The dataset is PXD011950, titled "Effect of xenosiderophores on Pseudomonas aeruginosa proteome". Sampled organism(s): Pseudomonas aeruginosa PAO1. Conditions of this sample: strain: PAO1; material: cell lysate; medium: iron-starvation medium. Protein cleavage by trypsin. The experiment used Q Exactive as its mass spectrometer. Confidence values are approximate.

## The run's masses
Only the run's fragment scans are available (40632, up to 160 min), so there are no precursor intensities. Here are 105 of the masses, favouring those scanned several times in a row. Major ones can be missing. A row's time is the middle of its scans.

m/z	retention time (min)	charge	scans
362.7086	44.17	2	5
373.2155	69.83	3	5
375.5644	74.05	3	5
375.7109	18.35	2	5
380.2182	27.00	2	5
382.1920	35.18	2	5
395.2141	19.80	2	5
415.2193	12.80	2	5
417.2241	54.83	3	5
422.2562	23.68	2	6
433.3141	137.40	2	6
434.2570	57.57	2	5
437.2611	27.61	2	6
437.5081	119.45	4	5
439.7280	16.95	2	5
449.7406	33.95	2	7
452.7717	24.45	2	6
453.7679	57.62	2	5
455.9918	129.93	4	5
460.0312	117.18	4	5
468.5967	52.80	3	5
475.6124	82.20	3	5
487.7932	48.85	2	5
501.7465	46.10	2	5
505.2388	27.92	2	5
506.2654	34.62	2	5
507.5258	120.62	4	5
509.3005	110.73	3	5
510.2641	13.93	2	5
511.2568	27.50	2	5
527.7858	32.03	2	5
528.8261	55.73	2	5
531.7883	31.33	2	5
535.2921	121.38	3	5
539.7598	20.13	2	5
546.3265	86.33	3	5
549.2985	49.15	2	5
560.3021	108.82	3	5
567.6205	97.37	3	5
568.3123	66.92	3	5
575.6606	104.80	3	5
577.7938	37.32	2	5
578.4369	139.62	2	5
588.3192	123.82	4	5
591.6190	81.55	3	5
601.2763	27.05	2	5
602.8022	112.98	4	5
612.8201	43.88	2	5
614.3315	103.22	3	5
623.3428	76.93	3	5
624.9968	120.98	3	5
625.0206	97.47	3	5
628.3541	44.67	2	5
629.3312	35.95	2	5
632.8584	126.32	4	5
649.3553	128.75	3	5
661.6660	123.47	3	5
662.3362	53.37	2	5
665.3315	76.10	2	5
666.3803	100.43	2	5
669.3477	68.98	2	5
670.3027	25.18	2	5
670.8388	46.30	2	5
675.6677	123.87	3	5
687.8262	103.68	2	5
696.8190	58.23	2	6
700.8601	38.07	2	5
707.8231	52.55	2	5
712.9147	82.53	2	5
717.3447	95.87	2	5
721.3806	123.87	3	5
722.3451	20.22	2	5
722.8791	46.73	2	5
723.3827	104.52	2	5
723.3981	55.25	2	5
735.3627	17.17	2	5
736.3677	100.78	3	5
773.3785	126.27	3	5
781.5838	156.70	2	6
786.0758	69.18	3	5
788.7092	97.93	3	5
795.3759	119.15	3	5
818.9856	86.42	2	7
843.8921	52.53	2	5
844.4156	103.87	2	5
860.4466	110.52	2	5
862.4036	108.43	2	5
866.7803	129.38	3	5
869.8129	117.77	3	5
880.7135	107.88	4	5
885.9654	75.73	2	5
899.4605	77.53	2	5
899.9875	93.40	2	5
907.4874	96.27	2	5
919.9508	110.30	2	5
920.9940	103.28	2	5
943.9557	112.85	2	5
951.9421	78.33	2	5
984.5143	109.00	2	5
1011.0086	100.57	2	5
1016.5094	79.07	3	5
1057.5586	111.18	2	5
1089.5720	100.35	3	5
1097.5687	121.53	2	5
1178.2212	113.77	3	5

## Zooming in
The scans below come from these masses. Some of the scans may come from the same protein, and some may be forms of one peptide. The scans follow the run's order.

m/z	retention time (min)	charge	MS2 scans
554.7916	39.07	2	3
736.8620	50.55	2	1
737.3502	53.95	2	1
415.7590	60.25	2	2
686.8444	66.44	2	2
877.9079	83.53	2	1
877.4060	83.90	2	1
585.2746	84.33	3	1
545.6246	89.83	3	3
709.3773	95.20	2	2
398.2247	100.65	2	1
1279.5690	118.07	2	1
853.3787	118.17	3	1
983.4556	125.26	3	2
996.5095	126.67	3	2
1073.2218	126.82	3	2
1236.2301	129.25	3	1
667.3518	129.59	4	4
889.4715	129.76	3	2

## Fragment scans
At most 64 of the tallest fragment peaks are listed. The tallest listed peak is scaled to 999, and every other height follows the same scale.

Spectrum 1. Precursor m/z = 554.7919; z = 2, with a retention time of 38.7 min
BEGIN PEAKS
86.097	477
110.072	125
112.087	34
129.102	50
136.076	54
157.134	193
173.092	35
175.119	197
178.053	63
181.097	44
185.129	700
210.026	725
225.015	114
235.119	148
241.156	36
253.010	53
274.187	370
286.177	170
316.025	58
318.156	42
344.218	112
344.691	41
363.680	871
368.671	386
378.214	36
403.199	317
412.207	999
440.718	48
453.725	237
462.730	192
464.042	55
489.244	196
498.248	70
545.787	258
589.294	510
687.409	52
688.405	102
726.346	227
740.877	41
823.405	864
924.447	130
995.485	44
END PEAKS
Peaks accounted for:
m/z 175.119: y1 +R
m/z 274.187: y2 +V
m/z 589.294: y5 +GEE
m/z 726.346: y6 +H
m/z 363.680: y6^2+
m/z 823.405: y7 +P
m/z 412.207: y7^2+
m/z 924.447: y8 +T
m/z 462.730: y8^2+
m/z 995.485: y9 +A
m/z 498.248: y9^2+
m/z 185.129: b2 +IA
m/z 286.177: b3 +T
m/z 403.199: y7-H2O^2+
m/z 453.725: y8-H2O^2+
m/z 489.244: y9-H2O^2+
m/z 157.134: a2
m/z 545.787: prec-H2O^2+
m/z 173.092: int AT
m/z 235.119: int PH
m/z 86.097: imm L/I
m/z 110.072: imm H
m/z 112.087: imm R-NH3
Peptide: IATPHGEEVR
P(correct): 99%

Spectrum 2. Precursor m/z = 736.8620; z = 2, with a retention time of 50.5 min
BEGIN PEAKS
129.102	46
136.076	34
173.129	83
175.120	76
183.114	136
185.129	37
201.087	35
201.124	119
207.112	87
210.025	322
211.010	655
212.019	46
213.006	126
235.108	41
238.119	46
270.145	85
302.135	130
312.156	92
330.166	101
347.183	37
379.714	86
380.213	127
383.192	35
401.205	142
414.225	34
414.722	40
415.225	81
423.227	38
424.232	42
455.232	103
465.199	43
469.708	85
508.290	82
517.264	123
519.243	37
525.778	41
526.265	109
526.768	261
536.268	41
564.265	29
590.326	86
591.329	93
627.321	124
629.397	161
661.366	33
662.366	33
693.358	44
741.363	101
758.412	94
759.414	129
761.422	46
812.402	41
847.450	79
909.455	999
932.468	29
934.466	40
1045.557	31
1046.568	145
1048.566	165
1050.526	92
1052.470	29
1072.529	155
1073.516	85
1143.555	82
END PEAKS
Peaks accounted for:
m/z 175.120: y1 +R
m/z 627.321: y6
m/z 741.363: y7 +N
m/z 812.402: y8 +A
m/z 909.455: y9 +P
m/z 455.232: y9^2+
m/z 1072.529: y10 +Y
m/z 1143.555: y11 +A
m/z 201.124: b2 +VT
m/z 330.166: b3 +E
m/z 401.205: b4 +A
m/z 564.265: b5 +Y
m/z 183.114: b2-H2O
m/z 312.156: b3-H2O
m/z 383.192: b4-H2O
m/z 173.129: a2
m/z 536.268: a5
m/z 302.135: int TEA
m/z 465.199: int TEAY
m/z 136.076: imm Y
Peptide: VTEAYPANPNGSPR
P(correct): 99%

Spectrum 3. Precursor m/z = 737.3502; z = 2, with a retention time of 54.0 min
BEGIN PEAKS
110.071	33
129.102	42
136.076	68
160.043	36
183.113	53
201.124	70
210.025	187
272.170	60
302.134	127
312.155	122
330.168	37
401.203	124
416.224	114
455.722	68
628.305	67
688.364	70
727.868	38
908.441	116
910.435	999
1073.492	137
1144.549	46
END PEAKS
Relative to scan 2, this peptide measures about 0.98 Da heavier. Shared peaks include scan 2's b2, b3 and b4. Shifted by that mass, divided by the ion's charge: that scan's y6 to 628.305, y9 to 910.435, y9^2+ to 455.722, y10 to 1073.492, y11 to 1144.549.
Peaks accounted for:
m/z 272.170: y2 +PR
m/z 416.224: y4 +GS
m/z 628.305: y6 +PN[Deamidated]
m/z 910.435: y9 +PAN
m/z 455.722: y9^2+
m/z 1073.492: y10 +Y
m/z 1144.549: y11 +A
m/z 201.124: b2 +VT
m/z 330.168: b3 +E
m/z 401.203: b4 +A
m/z 183.113: b2-H2O
m/z 312.155: b3-H2O
m/z 302.134: int TEA
m/z 136.076: imm Y
Peptide: VTEAYPANPN[Deamidated]GSPR
P(correct): 98%

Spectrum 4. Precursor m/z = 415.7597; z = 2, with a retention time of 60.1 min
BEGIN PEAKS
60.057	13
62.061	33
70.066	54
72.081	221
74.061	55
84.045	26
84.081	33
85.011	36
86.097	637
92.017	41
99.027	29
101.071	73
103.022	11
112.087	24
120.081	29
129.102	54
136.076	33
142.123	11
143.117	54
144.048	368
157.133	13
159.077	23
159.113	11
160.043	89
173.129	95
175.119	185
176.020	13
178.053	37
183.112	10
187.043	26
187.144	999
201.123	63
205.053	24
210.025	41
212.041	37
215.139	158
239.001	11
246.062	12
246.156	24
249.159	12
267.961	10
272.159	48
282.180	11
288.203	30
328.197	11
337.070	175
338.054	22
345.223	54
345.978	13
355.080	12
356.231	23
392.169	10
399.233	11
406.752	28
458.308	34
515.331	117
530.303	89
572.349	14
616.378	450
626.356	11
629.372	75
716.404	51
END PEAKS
Peaks accounted for:
m/z 175.119: y1 +R
m/z 246.156: y2 +A
m/z 345.223: y3 +V
m/z 458.308: y4 +L
m/z 515.331: y5 +G
m/z 616.378: y6 +T
m/z 215.139: b2 +TI
m/z 328.197: y3-NH3
m/z 356.231: y7-H2O^2+
m/z 74.061: a1
m/z 187.144: a2
m/z 406.752: prec-H2O^2+
m/z 159.077: int TG
m/z 272.159: int ITG
m/z 72.081: imm V
m/z 86.097: imm L/I
m/z 112.087: imm R-NH3
Peptide: TITGLVAR
P(correct): 99%

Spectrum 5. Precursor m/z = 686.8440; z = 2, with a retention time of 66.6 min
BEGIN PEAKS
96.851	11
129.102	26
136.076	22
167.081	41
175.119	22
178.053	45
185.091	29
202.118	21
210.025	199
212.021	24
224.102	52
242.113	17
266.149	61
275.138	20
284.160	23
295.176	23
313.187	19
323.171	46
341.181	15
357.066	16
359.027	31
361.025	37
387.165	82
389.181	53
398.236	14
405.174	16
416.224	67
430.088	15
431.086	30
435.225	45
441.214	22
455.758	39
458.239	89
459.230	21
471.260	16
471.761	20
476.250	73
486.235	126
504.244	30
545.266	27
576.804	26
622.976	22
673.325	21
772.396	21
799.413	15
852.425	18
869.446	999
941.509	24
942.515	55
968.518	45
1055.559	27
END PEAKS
Peaks accounted for:
m/z 175.119: y1 +R
m/z 416.224: y4 +PSG
m/z 545.266: y5 +E
m/z 673.325: y6 +Q
m/z 772.396: y7 +V
m/z 869.446: y8 +P
m/z 435.225: y8^2+
m/z 968.518: y9 +V
m/z 1055.559: y10 +S
m/z 576.804: y11^2+ +P
m/z 405.174: b4
m/z 504.244: b5 +V
m/z 852.425: y8-NH3
m/z 476.250: y9-NH3^2+
m/z 387.165: b4-H2O
m/z 486.235: b5-H2O
m/z 167.081: int PS-H2O
m/z 185.091: int PS
m/z 224.102: int GPS-H2O
m/z 242.113: int GPS
m/z 266.149: int PSV-H2O
m/z 284.160: int PSV
m/z 341.181: int GPSV
m/z 136.076: imm Y
Peptide: YGPSVPVQEPSGR
P(correct): 99%

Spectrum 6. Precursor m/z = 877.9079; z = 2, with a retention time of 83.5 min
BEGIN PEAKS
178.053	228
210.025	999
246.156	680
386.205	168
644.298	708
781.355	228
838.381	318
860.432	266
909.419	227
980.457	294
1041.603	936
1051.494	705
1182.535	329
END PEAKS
Peaks accounted for:
m/z 246.156: y2 +AR
m/z 644.298: y6
m/z 781.355: y7 +H
m/z 838.381: y8 +G
m/z 909.419: y9 +A
m/z 980.457: y10 +A
m/z 1051.494: y11 +A
m/z 1182.535: y12 +M
m/z 386.205: b4
Peptide: LSANWMAAAGHPGEDAR as its M+1 isotope
P(correct): 99%

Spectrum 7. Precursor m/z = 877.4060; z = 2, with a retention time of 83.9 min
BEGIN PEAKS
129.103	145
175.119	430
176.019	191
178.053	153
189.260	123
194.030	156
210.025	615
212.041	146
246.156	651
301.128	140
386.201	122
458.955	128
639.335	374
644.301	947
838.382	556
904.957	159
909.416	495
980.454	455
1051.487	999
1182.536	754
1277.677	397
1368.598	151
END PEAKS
Peaks accounted for:
m/z 175.119: y1 +R
m/z 246.156: y2 +A
m/z 644.301: y6
m/z 838.382: y8 +GH
m/z 909.416: y9 +A
m/z 980.454: y10 +A
m/z 1051.487: y11 +A
m/z 1182.536: y12 +M
m/z 1368.598: y13 +W
m/z 386.201: b4
m/z 301.128: int NW
Peptide: LSANWMAAAGHPGEDAR
P(correct): 99%

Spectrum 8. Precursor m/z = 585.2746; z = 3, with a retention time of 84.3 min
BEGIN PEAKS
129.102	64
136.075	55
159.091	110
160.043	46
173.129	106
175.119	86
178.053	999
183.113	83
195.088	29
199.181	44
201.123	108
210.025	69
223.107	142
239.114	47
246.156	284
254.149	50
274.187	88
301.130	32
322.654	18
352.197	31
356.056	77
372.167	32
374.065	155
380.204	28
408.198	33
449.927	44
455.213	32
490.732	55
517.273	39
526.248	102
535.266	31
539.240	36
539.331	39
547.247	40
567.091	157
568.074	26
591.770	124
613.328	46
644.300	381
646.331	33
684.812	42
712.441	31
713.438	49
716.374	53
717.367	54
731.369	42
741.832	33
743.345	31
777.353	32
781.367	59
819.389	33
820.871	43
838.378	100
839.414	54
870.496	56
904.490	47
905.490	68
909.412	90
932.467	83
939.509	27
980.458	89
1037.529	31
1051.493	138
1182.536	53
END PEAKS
Same neutral mass as scan 7, at another charge and at about the same time. Recurring here: that scan's y1, y2, y6, y8, y9, y10, y11 and y12.
Peaks accounted for:
m/z 175.119: y1 +R
m/z 246.156: y2 +A
m/z 547.247: y5 +GED
m/z 644.300: y6 +P
m/z 322.654: y6^2+
m/z 781.367: y7 +H
m/z 838.378: y8 +G
m/z 909.412: y9 +A
m/z 455.213: y9^2+
m/z 980.458: y10 +A
m/z 490.732: y10^2+
m/z 1051.493: y11 +A
m/z 526.248: y11^2+
m/z 1182.536: y12 +M
m/z 591.770: y12^2+
m/z 684.812: y13^2+ +W
m/z 741.832: y14^2+ +N
m/z 777.353: y15^2+ +A
m/z 820.871: y16^2+ +S
m/z 201.123: b2 +LS
m/z 183.113: b2-H2O
m/z 254.149: b3-H2O
m/z 173.129: a2
m/z 195.088: int GH
m/z 301.130: int NW
m/z 372.167: int ANW
m/z 159.091: imm W
Peptide: LSANWMAAAGHPGEDAR
P(correct): 99%

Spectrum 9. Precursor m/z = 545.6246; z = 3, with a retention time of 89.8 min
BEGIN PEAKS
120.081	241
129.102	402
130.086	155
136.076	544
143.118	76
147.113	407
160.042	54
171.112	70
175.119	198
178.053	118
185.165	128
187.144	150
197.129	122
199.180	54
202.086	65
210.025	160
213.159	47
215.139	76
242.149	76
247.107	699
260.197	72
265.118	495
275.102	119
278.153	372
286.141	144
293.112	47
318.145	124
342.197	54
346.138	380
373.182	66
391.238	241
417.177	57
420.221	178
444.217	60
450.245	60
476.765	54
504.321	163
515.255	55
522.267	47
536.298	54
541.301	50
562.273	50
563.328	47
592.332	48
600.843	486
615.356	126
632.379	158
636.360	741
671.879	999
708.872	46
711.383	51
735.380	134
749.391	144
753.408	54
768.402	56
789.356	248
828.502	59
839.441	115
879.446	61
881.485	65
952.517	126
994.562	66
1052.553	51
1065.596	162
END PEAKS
Peaks accounted for:
m/z 147.113: y1 +K
m/z 278.153: y2 +M
m/z 391.238: y3 +L
m/z 504.321: y4 +I
m/z 632.379: y5 +Q
m/z 828.502: y7 +PV
m/z 600.843: y10^2+ +SRE
m/z 636.360: y11^2+ +A
m/z 671.879: y12^2+ +A
m/z 753.408: y13^2+ +Y
m/z 293.112: b2 +EY
m/z 129.102: y1-H2O
m/z 130.086: y1-NH3
m/z 615.356: y5-NH3
m/z 592.332: y10-NH3^2+
m/z 275.102: b2-H2O
m/z 346.138: b3-H2O
m/z 417.177: b4-H2O
m/z 789.356: b7-H2O
m/z 265.118: a2
m/z 197.129: int PV
m/z 242.149: int QI
m/z 373.182: int SRE
m/z 444.217: int ASRE
m/z 136.076: imm Y
Peptide: EYAASREPVQILMK
P(correct): 99%

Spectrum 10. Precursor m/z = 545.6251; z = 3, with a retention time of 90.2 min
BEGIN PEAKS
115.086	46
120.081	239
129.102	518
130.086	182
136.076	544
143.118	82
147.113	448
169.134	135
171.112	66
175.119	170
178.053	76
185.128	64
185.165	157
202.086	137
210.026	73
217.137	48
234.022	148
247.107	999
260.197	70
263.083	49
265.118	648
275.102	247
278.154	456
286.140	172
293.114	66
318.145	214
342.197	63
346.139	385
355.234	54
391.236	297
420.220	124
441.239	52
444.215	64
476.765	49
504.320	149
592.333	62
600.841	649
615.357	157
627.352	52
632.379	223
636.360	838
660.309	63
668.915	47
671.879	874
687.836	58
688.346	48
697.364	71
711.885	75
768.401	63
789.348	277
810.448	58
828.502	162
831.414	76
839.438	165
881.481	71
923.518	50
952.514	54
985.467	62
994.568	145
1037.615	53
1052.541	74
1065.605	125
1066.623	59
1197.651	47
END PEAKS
The same precursor as scan 9 and at about the same time. Shared peaks include scan 9's y2, y3, y4, y5, y7, y10^2+, y11^2+ and y12^2+.
Peaks accounted for:
m/z 147.113: y1 +K
m/z 278.154: y2 +M
m/z 391.236: y3 +L
m/z 504.320: y4 +I
m/z 632.379: y5 +Q
m/z 828.502: y7 +PV
m/z 600.841: y10^2+ +SRE
m/z 636.360: y11^2+ +A
m/z 671.879: y12^2+ +A
m/z 293.114: b2 +EY
m/z 129.102: y1-H2O
m/z 130.086: y1-NH3
m/z 615.357: y5-NH3
m/z 592.333: y10-NH3^2+
m/z 627.352: y11-H2O^2+
m/z 275.102: b2-H2O
m/z 346.139: b3-H2O
m/z 660.309: b6-H2O
m/z 789.348: b7-H2O
m/z 985.467: b9-H2O
m/z 265.118: a2
m/z 355.234: int QIL
m/z 136.076: imm Y
Peptide: EYAASREPVQILMK
P(correct): 99%

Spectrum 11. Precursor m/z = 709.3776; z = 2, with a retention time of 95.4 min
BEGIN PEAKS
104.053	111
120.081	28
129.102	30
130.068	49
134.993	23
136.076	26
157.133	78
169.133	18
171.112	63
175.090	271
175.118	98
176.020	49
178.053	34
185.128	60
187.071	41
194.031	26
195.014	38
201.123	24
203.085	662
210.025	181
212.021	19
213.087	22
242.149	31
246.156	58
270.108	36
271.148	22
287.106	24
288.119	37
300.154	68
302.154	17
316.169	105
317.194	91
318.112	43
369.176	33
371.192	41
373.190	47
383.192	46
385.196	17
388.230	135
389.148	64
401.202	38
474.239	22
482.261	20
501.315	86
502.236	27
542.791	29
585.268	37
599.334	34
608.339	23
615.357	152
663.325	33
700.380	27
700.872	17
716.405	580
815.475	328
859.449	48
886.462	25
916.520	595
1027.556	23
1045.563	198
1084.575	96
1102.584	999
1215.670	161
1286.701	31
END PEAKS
Peaks accounted for:
m/z 175.118: y1 +R
m/z 246.156: y2 +A
m/z 317.194: y3 +A
m/z 388.230: y4 +A
m/z 501.315: y5 +L
m/z 615.357: y6 +N
m/z 716.405: y7 +T
m/z 815.475: y8 +V
m/z 916.520: y9 +T
m/z 1045.563: y10 +E
m/z 1102.584: y11 +G
m/z 1215.670: y12 +I
m/z 608.339: y12^2+
m/z 1286.701: y13 +A
m/z 203.085: b2 +MA
m/z 316.169: b3 +I
m/z 373.190: b4 +G
m/z 502.236: b5 +E
m/z 1027.556: y10-H2O
m/z 1084.575: y11-H2O
m/z 542.791: y11-H2O^2+
m/z 599.334: y12-H2O^2+
m/z 585.268: b6-H2O
m/z 175.090: a2
m/z 474.239: a5
m/z 157.133: int AI-CO
m/z 171.112: int IG
m/z 185.128: int AI
m/z 187.071: int GE
m/z 201.123: int TV
m/z 242.149: int AIG
m/z 270.108: int GET-H2O
m/z 288.119: int GET
m/z 300.154: int IGE
m/z 371.192: int AIGE
m/z 401.202: int IGET
m/z 104.053: imm M
Peptide: MAIGETVTNLAAAR
P(correct): 99%

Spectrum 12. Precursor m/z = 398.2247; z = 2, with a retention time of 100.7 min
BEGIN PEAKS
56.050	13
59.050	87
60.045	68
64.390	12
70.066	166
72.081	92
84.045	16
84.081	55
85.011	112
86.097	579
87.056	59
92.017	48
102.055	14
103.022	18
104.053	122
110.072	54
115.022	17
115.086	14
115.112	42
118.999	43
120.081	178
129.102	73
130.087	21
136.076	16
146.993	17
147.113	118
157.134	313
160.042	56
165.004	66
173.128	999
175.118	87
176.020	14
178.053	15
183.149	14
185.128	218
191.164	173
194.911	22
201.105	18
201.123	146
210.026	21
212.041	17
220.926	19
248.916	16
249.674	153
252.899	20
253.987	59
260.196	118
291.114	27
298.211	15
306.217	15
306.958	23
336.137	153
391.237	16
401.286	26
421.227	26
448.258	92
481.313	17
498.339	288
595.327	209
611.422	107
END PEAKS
Peaks accounted for:
m/z 147.113: y1 +K
m/z 260.196: y2 +I
m/z 391.237: y3 +M
m/z 448.258: y4 +G
m/z 595.327: y5 +F
m/z 201.123: b2 +SL
m/z 129.102: y1-H2O
m/z 130.087: y1-NH3
m/z 60.045: a1
m/z 173.128: a2
m/z 336.137: int FGM
m/z 84.081: imm K-NH3
m/z 86.097: imm L/I
m/z 104.053: imm M
m/z 120.081: imm F
Peptide: SLFGMIK
P(correct): 99%

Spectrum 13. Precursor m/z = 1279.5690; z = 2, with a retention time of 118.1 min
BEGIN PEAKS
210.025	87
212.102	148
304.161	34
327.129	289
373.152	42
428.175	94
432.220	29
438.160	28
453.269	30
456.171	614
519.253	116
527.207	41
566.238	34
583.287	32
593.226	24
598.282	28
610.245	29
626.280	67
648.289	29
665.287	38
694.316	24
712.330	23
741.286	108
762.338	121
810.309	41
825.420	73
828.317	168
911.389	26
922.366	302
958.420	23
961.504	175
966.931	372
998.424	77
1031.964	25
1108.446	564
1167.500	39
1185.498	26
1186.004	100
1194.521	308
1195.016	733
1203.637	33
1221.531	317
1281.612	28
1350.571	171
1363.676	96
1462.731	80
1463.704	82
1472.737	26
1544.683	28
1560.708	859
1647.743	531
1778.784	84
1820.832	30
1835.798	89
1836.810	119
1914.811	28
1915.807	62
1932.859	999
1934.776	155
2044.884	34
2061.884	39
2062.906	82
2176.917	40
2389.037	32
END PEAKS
Peaks accounted for:
m/z 304.161: y2 +ER
m/z 432.220: y3 +Q
m/z 519.253: y4 +S
m/z 648.289: y5 +E
m/z 762.338: y6 +N
m/z 922.366: y7 +C[Carbamidomethyl]
m/z 1108.446: y8 +W
m/z 1221.531: y9 +I
m/z 1350.571: y10 +E
m/z 1560.708: y12 +PL
m/z 1647.743: y13 +S
m/z 1778.784: y14 +M
m/z 1835.798: y15 +G
m/z 1932.859: y16 +P
m/z 966.931: y16^2+
m/z 2061.884: y17 +E
m/z 2176.917: y18 +D
m/z 1194.521: y20^2+ +PN
m/z 626.280: b6
m/z 911.389: b9 +PGM
m/z 998.424: b10 +S
m/z 1915.807: y16-NH3
m/z 958.420: y16-NH3^2+
m/z 2044.884: y17-NH3
m/z 1185.498: y20-H2O^2+
m/z 1186.004: y20-NH3^2+
m/z 598.282: a6
m/z 212.102: int PN
m/z 327.129: int PND
m/z 373.152: int PGMS
m/z 453.269: int PLEI
m/z 456.171: int PNDE
m/z 583.287: int PGMSPL
m/z 610.245: int PNDEPG
m/z 1195.016: y20^2+ isotope
m/z 1836.810: y15 isotope
Peptide: AVPNDEPGMSPLEIWC[Carbamidomethyl]NESQER
P(correct): 99%

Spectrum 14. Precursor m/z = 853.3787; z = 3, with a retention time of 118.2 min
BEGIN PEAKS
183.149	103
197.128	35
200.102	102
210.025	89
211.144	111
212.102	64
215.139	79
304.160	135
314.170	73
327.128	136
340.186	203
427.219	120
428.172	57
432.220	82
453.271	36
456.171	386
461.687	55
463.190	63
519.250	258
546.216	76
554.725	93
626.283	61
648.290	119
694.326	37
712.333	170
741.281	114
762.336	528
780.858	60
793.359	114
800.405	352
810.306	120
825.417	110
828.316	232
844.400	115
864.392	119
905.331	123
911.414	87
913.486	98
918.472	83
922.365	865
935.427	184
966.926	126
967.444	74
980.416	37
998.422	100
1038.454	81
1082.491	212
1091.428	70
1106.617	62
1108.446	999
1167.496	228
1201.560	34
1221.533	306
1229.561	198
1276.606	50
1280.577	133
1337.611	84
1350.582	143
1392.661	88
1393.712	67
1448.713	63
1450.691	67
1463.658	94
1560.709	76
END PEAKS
Same neutral mass as scan 13, at another charge and at about the same time. The peaks in common include that scan's y5, y6, y7, y8, y9, y10, y12 and y16^2+.
Peaks accounted for:
m/z 304.160: y2 +ER
m/z 432.220: y3 +Q
m/z 519.250: y4 +S
m/z 648.290: y5 +E
m/z 762.336: y6 +N
m/z 922.365: y7 +C[Carbamidomethyl]
m/z 461.687: y7^2+
m/z 1108.446: y8 +W
m/z 554.725: y8^2+
m/z 1221.533: y9 +I
m/z 1350.582: y10 +E
m/z 1463.658: y11 +L
m/z 1560.709: y12 +P
m/z 780.858: y12^2+
m/z 966.926: y16^2+
m/z 626.283: b6
m/z 998.422: b10
m/z 1337.611: b13 +PLE
m/z 1450.691: b14 +I
m/z 905.331: y7-NH3
m/z 1091.428: y8-NH3
m/z 546.216: y8-NH3^2+
m/z 980.416: b10-H2O
m/z 183.149: int PL-CO
m/z 197.128: int VP
m/z 211.144: int PL
m/z 212.102: int PN
m/z 327.128: int PND
m/z 340.186: int PLE
m/z 427.219: int SPLE
m/z 453.271: int PLEI
m/z 456.171: int PNDE
Peptide: AVPNDEPGMSPLEIWC[Carbamidomethyl]NESQER
P(correct): 99%

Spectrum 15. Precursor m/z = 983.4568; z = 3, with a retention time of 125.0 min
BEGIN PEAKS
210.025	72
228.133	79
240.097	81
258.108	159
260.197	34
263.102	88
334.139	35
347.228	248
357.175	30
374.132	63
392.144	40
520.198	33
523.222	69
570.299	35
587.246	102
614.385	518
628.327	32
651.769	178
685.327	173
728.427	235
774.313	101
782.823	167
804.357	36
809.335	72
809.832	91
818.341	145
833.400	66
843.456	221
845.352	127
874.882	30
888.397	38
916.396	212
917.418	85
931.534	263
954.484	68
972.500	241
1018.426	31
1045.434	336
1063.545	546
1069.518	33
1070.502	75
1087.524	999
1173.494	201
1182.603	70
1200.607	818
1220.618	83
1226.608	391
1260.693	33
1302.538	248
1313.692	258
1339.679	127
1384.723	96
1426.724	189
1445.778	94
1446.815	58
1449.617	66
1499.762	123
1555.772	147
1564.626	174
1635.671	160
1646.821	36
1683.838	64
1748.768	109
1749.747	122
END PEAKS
Peaks accounted for:
m/z 260.197: y2 +IK
m/z 347.228: y3 +S
m/z 614.385: y6 +PGL
m/z 728.427: y7 +N
m/z 843.456: y8 +D
m/z 972.500: y9 +E
m/z 1087.524: y10 +D
m/z 1200.607: y11 +L
m/z 1313.692: y12 +L
m/z 1384.723: y13 +A
m/z 1499.762: y14 +D
m/z 1646.821: y15 +F
m/z 570.299: b5
m/z 685.327: b6 +D
m/z 845.352: b7 +C[Carbamidomethyl]
m/z 916.396: b8 +A
m/z 1045.434: b9 +E
m/z 523.222: b9^2+
m/z 1173.494: b10 +Q
m/z 587.246: b10^2+
m/z 1302.538: b11 +E
m/z 651.769: b11^2+
m/z 1449.617: b12 +F
m/z 1564.626: b13 +D
m/z 782.823: b13^2+
m/z 1635.671: b14 +A
m/z 818.341: b14^2+
m/z 1748.768: b15 +L
m/z 874.882: b15^2+
m/z 954.484: y9-H2O
m/z 1069.518: y10-H2O
m/z 1070.502: y10-NH3
m/z 1182.603: y11-H2O
m/z 774.313: b13-NH3^2+
m/z 809.335: b14-H2O^2+
m/z 809.832: b14-NH3^2+
m/z 888.397: a8
m/z 240.097: int EQ-H2O
m/z 258.108: int EQ
m/z 263.102: int FD
m/z 334.139: int FDA
m/z 374.132: int EFD-H2O
m/z 392.144: int EFD
Peptide: LRDNADC[Carbamidomethyl]AEQEFDALLDEDNPGLSIK
P(correct): 99%

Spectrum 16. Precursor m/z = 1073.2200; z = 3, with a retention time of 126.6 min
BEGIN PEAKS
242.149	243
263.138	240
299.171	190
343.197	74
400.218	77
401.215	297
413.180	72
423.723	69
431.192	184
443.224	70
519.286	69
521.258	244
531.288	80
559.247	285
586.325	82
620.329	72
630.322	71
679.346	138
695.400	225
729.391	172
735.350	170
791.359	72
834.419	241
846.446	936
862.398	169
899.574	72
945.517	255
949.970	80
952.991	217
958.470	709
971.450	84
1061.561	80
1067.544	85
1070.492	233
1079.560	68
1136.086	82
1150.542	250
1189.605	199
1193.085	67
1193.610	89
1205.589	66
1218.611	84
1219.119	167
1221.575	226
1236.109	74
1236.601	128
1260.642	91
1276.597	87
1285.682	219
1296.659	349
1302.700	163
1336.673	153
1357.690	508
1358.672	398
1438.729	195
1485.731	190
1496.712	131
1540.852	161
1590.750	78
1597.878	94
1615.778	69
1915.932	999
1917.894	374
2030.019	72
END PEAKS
Peaks accounted for:
m/z 401.215: y3 +PER
m/z 586.325: y5 +GK
m/z 846.446: y7 +PY
m/z 423.723: y7^2+
m/z 945.517: y8 +V
m/z 1260.642: y10 +WE
m/z 1357.690: y11 +P
m/z 679.346: y11^2+
m/z 1485.731: y12 +Q
m/z 1915.932: y16
m/z 958.470: y16^2+
m/z 1236.109: y21^2+
m/z 242.149: b3 +AGL
m/z 343.197: b4 +T
m/z 400.218: b5 +G
m/z 1061.561: b11
m/z 1189.605: b12 +Q
m/z 1302.700: b13 +I
m/z 630.322: b7-H2O
m/z 729.391: b8-H2O
m/z 1285.682: b13-NH3
m/z 1067.544: prec-NH3^3+
m/z 413.180: int PWE
m/z 431.192: int PGFE
m/z 443.224: int SNLQ
m/z 559.247: int PGFEQ
m/z 1236.601: y21^2+ isotope
Peptide: AGLTGFTVSNLQIPGFEQPWEVPYGKPER
P(correct): 99%

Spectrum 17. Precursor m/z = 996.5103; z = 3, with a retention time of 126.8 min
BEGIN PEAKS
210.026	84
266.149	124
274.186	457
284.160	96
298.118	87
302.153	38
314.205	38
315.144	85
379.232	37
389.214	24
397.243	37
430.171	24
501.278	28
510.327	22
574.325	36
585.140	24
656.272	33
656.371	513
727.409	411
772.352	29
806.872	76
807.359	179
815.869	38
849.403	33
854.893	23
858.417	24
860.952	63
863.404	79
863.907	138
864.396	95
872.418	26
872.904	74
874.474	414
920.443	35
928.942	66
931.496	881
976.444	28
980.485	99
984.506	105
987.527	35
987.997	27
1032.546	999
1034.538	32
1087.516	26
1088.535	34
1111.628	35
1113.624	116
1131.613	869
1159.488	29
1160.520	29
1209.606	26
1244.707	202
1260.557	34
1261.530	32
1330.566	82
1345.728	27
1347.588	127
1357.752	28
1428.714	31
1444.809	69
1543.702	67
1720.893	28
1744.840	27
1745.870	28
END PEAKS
Peaks accounted for:
m/z 274.186: y2 +VR
m/z 389.214: y3 +D
m/z 656.371: y6 +PVA
m/z 727.409: y7 +A
m/z 874.474: y8 +F
m/z 931.496: y9 +G
m/z 1032.546: y10 +T
m/z 1131.613: y11 +V
m/z 1244.707: y12 +I
m/z 1444.809: y14 +SL
m/z 315.144: b2 +WQ
m/z 430.171: b3 +D
m/z 1159.488: b10
m/z 1260.557: b11 +T
m/z 1347.588: b12 +S
m/z 1543.702: b14 +PV
m/z 772.352: b14^2+
m/z 815.869: b15^2+ +S
m/z 872.418: b16^2+ +L
m/z 928.942: b17^2+ +I
m/z 298.118: b2-NH3
m/z 1330.566: b12-NH3
m/z 806.872: b15-H2O^2+
m/z 807.359: b15-NH3^2+
m/z 863.404: b16-H2O^2+
m/z 863.907: b16-NH3^2+
m/z 920.443: b17-NH3^2+
m/z 266.149: int SPV-H2O
m/z 284.160: int SPV
m/z 314.205: int SLI
m/z 397.243: int PVSL
m/z 510.327: int PVSLI
Peptide: WQDNGEDKSVTSPVSLIVTGFAPVADVR
P(correct): 99%

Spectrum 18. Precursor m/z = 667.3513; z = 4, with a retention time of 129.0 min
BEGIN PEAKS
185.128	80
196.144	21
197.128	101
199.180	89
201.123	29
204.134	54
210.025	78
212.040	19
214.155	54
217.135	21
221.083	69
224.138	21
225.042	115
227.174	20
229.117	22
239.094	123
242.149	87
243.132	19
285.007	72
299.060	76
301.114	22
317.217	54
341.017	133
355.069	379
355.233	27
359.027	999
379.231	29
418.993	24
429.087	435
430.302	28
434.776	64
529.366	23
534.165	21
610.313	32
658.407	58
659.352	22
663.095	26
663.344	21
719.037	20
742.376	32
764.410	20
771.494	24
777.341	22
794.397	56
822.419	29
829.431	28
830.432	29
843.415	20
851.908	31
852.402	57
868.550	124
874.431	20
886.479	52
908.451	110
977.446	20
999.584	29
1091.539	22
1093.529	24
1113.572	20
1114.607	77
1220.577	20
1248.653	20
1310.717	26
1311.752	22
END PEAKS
Peaks accounted for:
m/z 204.134: y2 +GK
m/z 317.217: y3 +L
m/z 430.302: y4 +L
m/z 529.366: y5 +V
m/z 658.407: y6 +E
m/z 771.494: y7 +L
m/z 868.550: y8 +P
m/z 434.776: y8^2+
m/z 999.584: y9 +M
m/z 1114.607: y10 +D
m/z 1310.717: y12 +PV
m/z 742.376: y20^3+
m/z 242.149: b2 +QL
m/z 852.402: b8
m/z 224.138: b2-H2O
m/z 610.313: b6-H2O
m/z 214.155: a2
m/z 663.095: prec-NH3^4+
m/z 663.344: prec-NH3^4+ isotope
Peptide: QLTVADSHFDNKPVDMPLEVLLGK
P(correct): 99%

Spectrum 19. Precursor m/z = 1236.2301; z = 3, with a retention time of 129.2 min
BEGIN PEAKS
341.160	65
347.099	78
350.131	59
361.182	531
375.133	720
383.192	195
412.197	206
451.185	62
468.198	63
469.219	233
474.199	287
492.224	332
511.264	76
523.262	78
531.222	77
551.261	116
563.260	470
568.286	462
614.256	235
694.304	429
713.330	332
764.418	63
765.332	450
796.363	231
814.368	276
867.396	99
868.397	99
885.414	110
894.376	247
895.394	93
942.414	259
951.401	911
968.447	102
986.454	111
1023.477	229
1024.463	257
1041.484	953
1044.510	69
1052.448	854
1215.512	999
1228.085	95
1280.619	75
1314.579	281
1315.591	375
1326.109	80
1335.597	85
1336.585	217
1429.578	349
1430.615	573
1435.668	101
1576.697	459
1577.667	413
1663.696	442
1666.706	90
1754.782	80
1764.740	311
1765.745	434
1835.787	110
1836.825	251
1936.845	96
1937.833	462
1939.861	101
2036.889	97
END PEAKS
Peaks accounted for:
m/z 361.182: y3 +GER
m/z 492.224: y4 +M
m/z 563.260: y5 +A
m/z 694.304: y6 +M
m/z 765.332: y7 +A
m/z 894.376: y8 +E
m/z 951.401: y9 +G
m/z 1052.448: y10 +T
m/z 1215.512: y11 +Y
m/z 1314.579: y12 +V
m/z 1576.697: y14 +FD
m/z 1663.696: y15 +S
m/z 1764.740: y16 +T
m/z 1835.787: y17 +A
m/z 1936.845: y18 +T
m/z 375.133: b3 +DQM
m/z 474.199: b4 +V
m/z 531.222: b5 +G
m/z 814.368: b7 +PW
m/z 942.414: b8 +Q
m/z 1041.484: b9 +V
m/z 1023.477: b9-H2O
m/z 1024.463: b9-NH3
m/z 341.160: int GPW
m/z 347.099: int ADC[Carbamidomethyl]
m/z 350.131: int SFD
m/z 412.197: int PWQ
m/z 451.185: int TSFD
m/z 469.219: int GPWQ
m/z 511.264: int PWQV
m/z 1315.591: y12 isotope
m/z 1765.745: y16 isotope
m/z 1937.833: y18 isotope
Peptide: DQMVGPWQVP[Oxidation]VADC[Carbamidomethyl]AVTATSFDVYTGEAMAMGER as its M+1 isotope
P(correct): 90%

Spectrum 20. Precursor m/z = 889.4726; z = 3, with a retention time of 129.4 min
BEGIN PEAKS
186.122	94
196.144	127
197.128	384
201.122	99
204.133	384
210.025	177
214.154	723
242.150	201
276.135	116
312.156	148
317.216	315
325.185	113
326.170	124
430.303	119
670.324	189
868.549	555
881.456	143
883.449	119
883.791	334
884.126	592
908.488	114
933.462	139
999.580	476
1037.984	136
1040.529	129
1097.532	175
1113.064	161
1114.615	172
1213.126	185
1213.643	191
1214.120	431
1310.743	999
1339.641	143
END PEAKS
Same neutral mass as scan 18, in a different charge state and at about the same time. Shared peaks include that scan's b2, y2, y3, y4, y8, y9, y10 and y12.
Peaks accounted for:
m/z 204.133: y2 +GK
m/z 317.216: y3 +L
m/z 430.303: y4 +L
m/z 868.549: y8
m/z 999.580: y9 +M
m/z 1114.615: y10 +D
m/z 1310.743: y12 +PV
m/z 1113.064: y20^2+
m/z 1213.126: y22^2+ +TV
m/z 242.150: b2 +QL
m/z 186.122: y2-H2O
m/z 325.185: b3-H2O
m/z 326.170: b3-NH3
m/z 1339.641: b12-NH3
m/z 670.324: b12-NH3^2+
m/z 214.154: a2
m/z 883.449: prec-H2O^3+
m/z 883.791: prec-NH3^3+
m/z 197.128: int PV
m/z 201.122: int TV
m/z 312.156: int PVD
m/z 884.126: prec-NH3^3+ isotope
Peptide: QLTVADSHFDNKPVDMPLEVLLGK
P(correct): 90%

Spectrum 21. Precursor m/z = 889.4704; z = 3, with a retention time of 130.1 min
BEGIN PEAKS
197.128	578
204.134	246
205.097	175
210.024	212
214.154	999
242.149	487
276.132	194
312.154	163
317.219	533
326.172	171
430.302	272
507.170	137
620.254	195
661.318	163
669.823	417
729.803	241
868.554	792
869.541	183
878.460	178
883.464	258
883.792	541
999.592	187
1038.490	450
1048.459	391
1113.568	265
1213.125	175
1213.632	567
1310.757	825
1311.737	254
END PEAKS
The same precursor as scan 20. Shared peaks include that scan's b2, y2, y3, y4, y8, y9, y12 and y22^2+.
Peaks accounted for:
m/z 204.134: y2 +GK
m/z 317.219: y3 +L
m/z 430.302: y4 +L
m/z 868.554: y8
m/z 999.592: y9 +M
m/z 1310.757: y12 +PVD
m/z 1213.125: y22^2+
m/z 242.149: b2 +QL
m/z 326.172: b3-NH3
m/z 669.823: b12-H2O^2+
m/z 214.154: a2
m/z 883.464: prec-H2O^3+
m/z 883.792: prec-NH3^3+
m/z 197.128: int PV
m/z 312.154: int PVD
Peptide: QLTVADSHFDNKPVDMPLEVLLGK
P(correct): 90%

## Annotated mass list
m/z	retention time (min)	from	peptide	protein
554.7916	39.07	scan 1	IATPHGEEVR	purL
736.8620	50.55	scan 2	VTEAYPANPNGSPR	purL
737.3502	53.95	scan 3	VTEAYPANPN[Deamidated]GSPR	purL
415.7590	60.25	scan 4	TITGLVAR	purL
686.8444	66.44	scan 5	YGPSVPVQEPSGR	purL
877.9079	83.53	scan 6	LSANWMAAAGHPGEDAR as its M+1 isotope	purL
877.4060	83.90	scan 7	LSANWMAAAGHPGEDAR	purL
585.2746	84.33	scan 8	LSANWMAAAGHPGEDAR	purL
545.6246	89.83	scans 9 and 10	EYAASREPVQILMK	purL
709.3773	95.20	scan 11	MAIGETVTNLAAAR	purL
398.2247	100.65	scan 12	SLFGMIK	purL
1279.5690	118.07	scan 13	AVPNDEPGMSPLEIWC[Carbamidomethyl]NESQER	purL
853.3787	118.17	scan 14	AVPNDEPGMSPLEIWC[Carbamidomethyl]NESQER	purL
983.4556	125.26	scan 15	LRDNADC[Carbamidomethyl]AEQEFDALLDEDNPGLSIK	purL
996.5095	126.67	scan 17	WQDNGEDKSVTSPVSLIVTGFAPVADVR	purL
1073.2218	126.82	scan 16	AGLTGFTVSNLQIPGFEQPWEVPYGKPER	purL
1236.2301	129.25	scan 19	DQMVGPWQVP[Oxidation]VADC[Carbamidomethyl]AVTATSFDVYTGEAMAMGER as its M+1 isotope	purL
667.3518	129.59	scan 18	QLTVADSHFDNKPVDMPLEVLLGK	purL
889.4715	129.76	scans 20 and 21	QLTVADSHFDNKPVDMPLEVLLGK	purL

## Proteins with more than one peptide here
- Scans 1, 2, 3, 4, 5, 6, 7, 8, 9, 10, 11, 12, 13, 14, 15, 16, 17, 18, 19, 20 and 21: 14 peptides of Phosphoribosylformylglycinamidine synthase (purL, Q9HXN2). These scans cover residues 60-72, 234-240, 277-290, 328-356, 394-403, 527-548, 583-606, 657-698, 712-725, 734-750, 783-810, 998-1023 and 1232-1245 of its 1298 residues.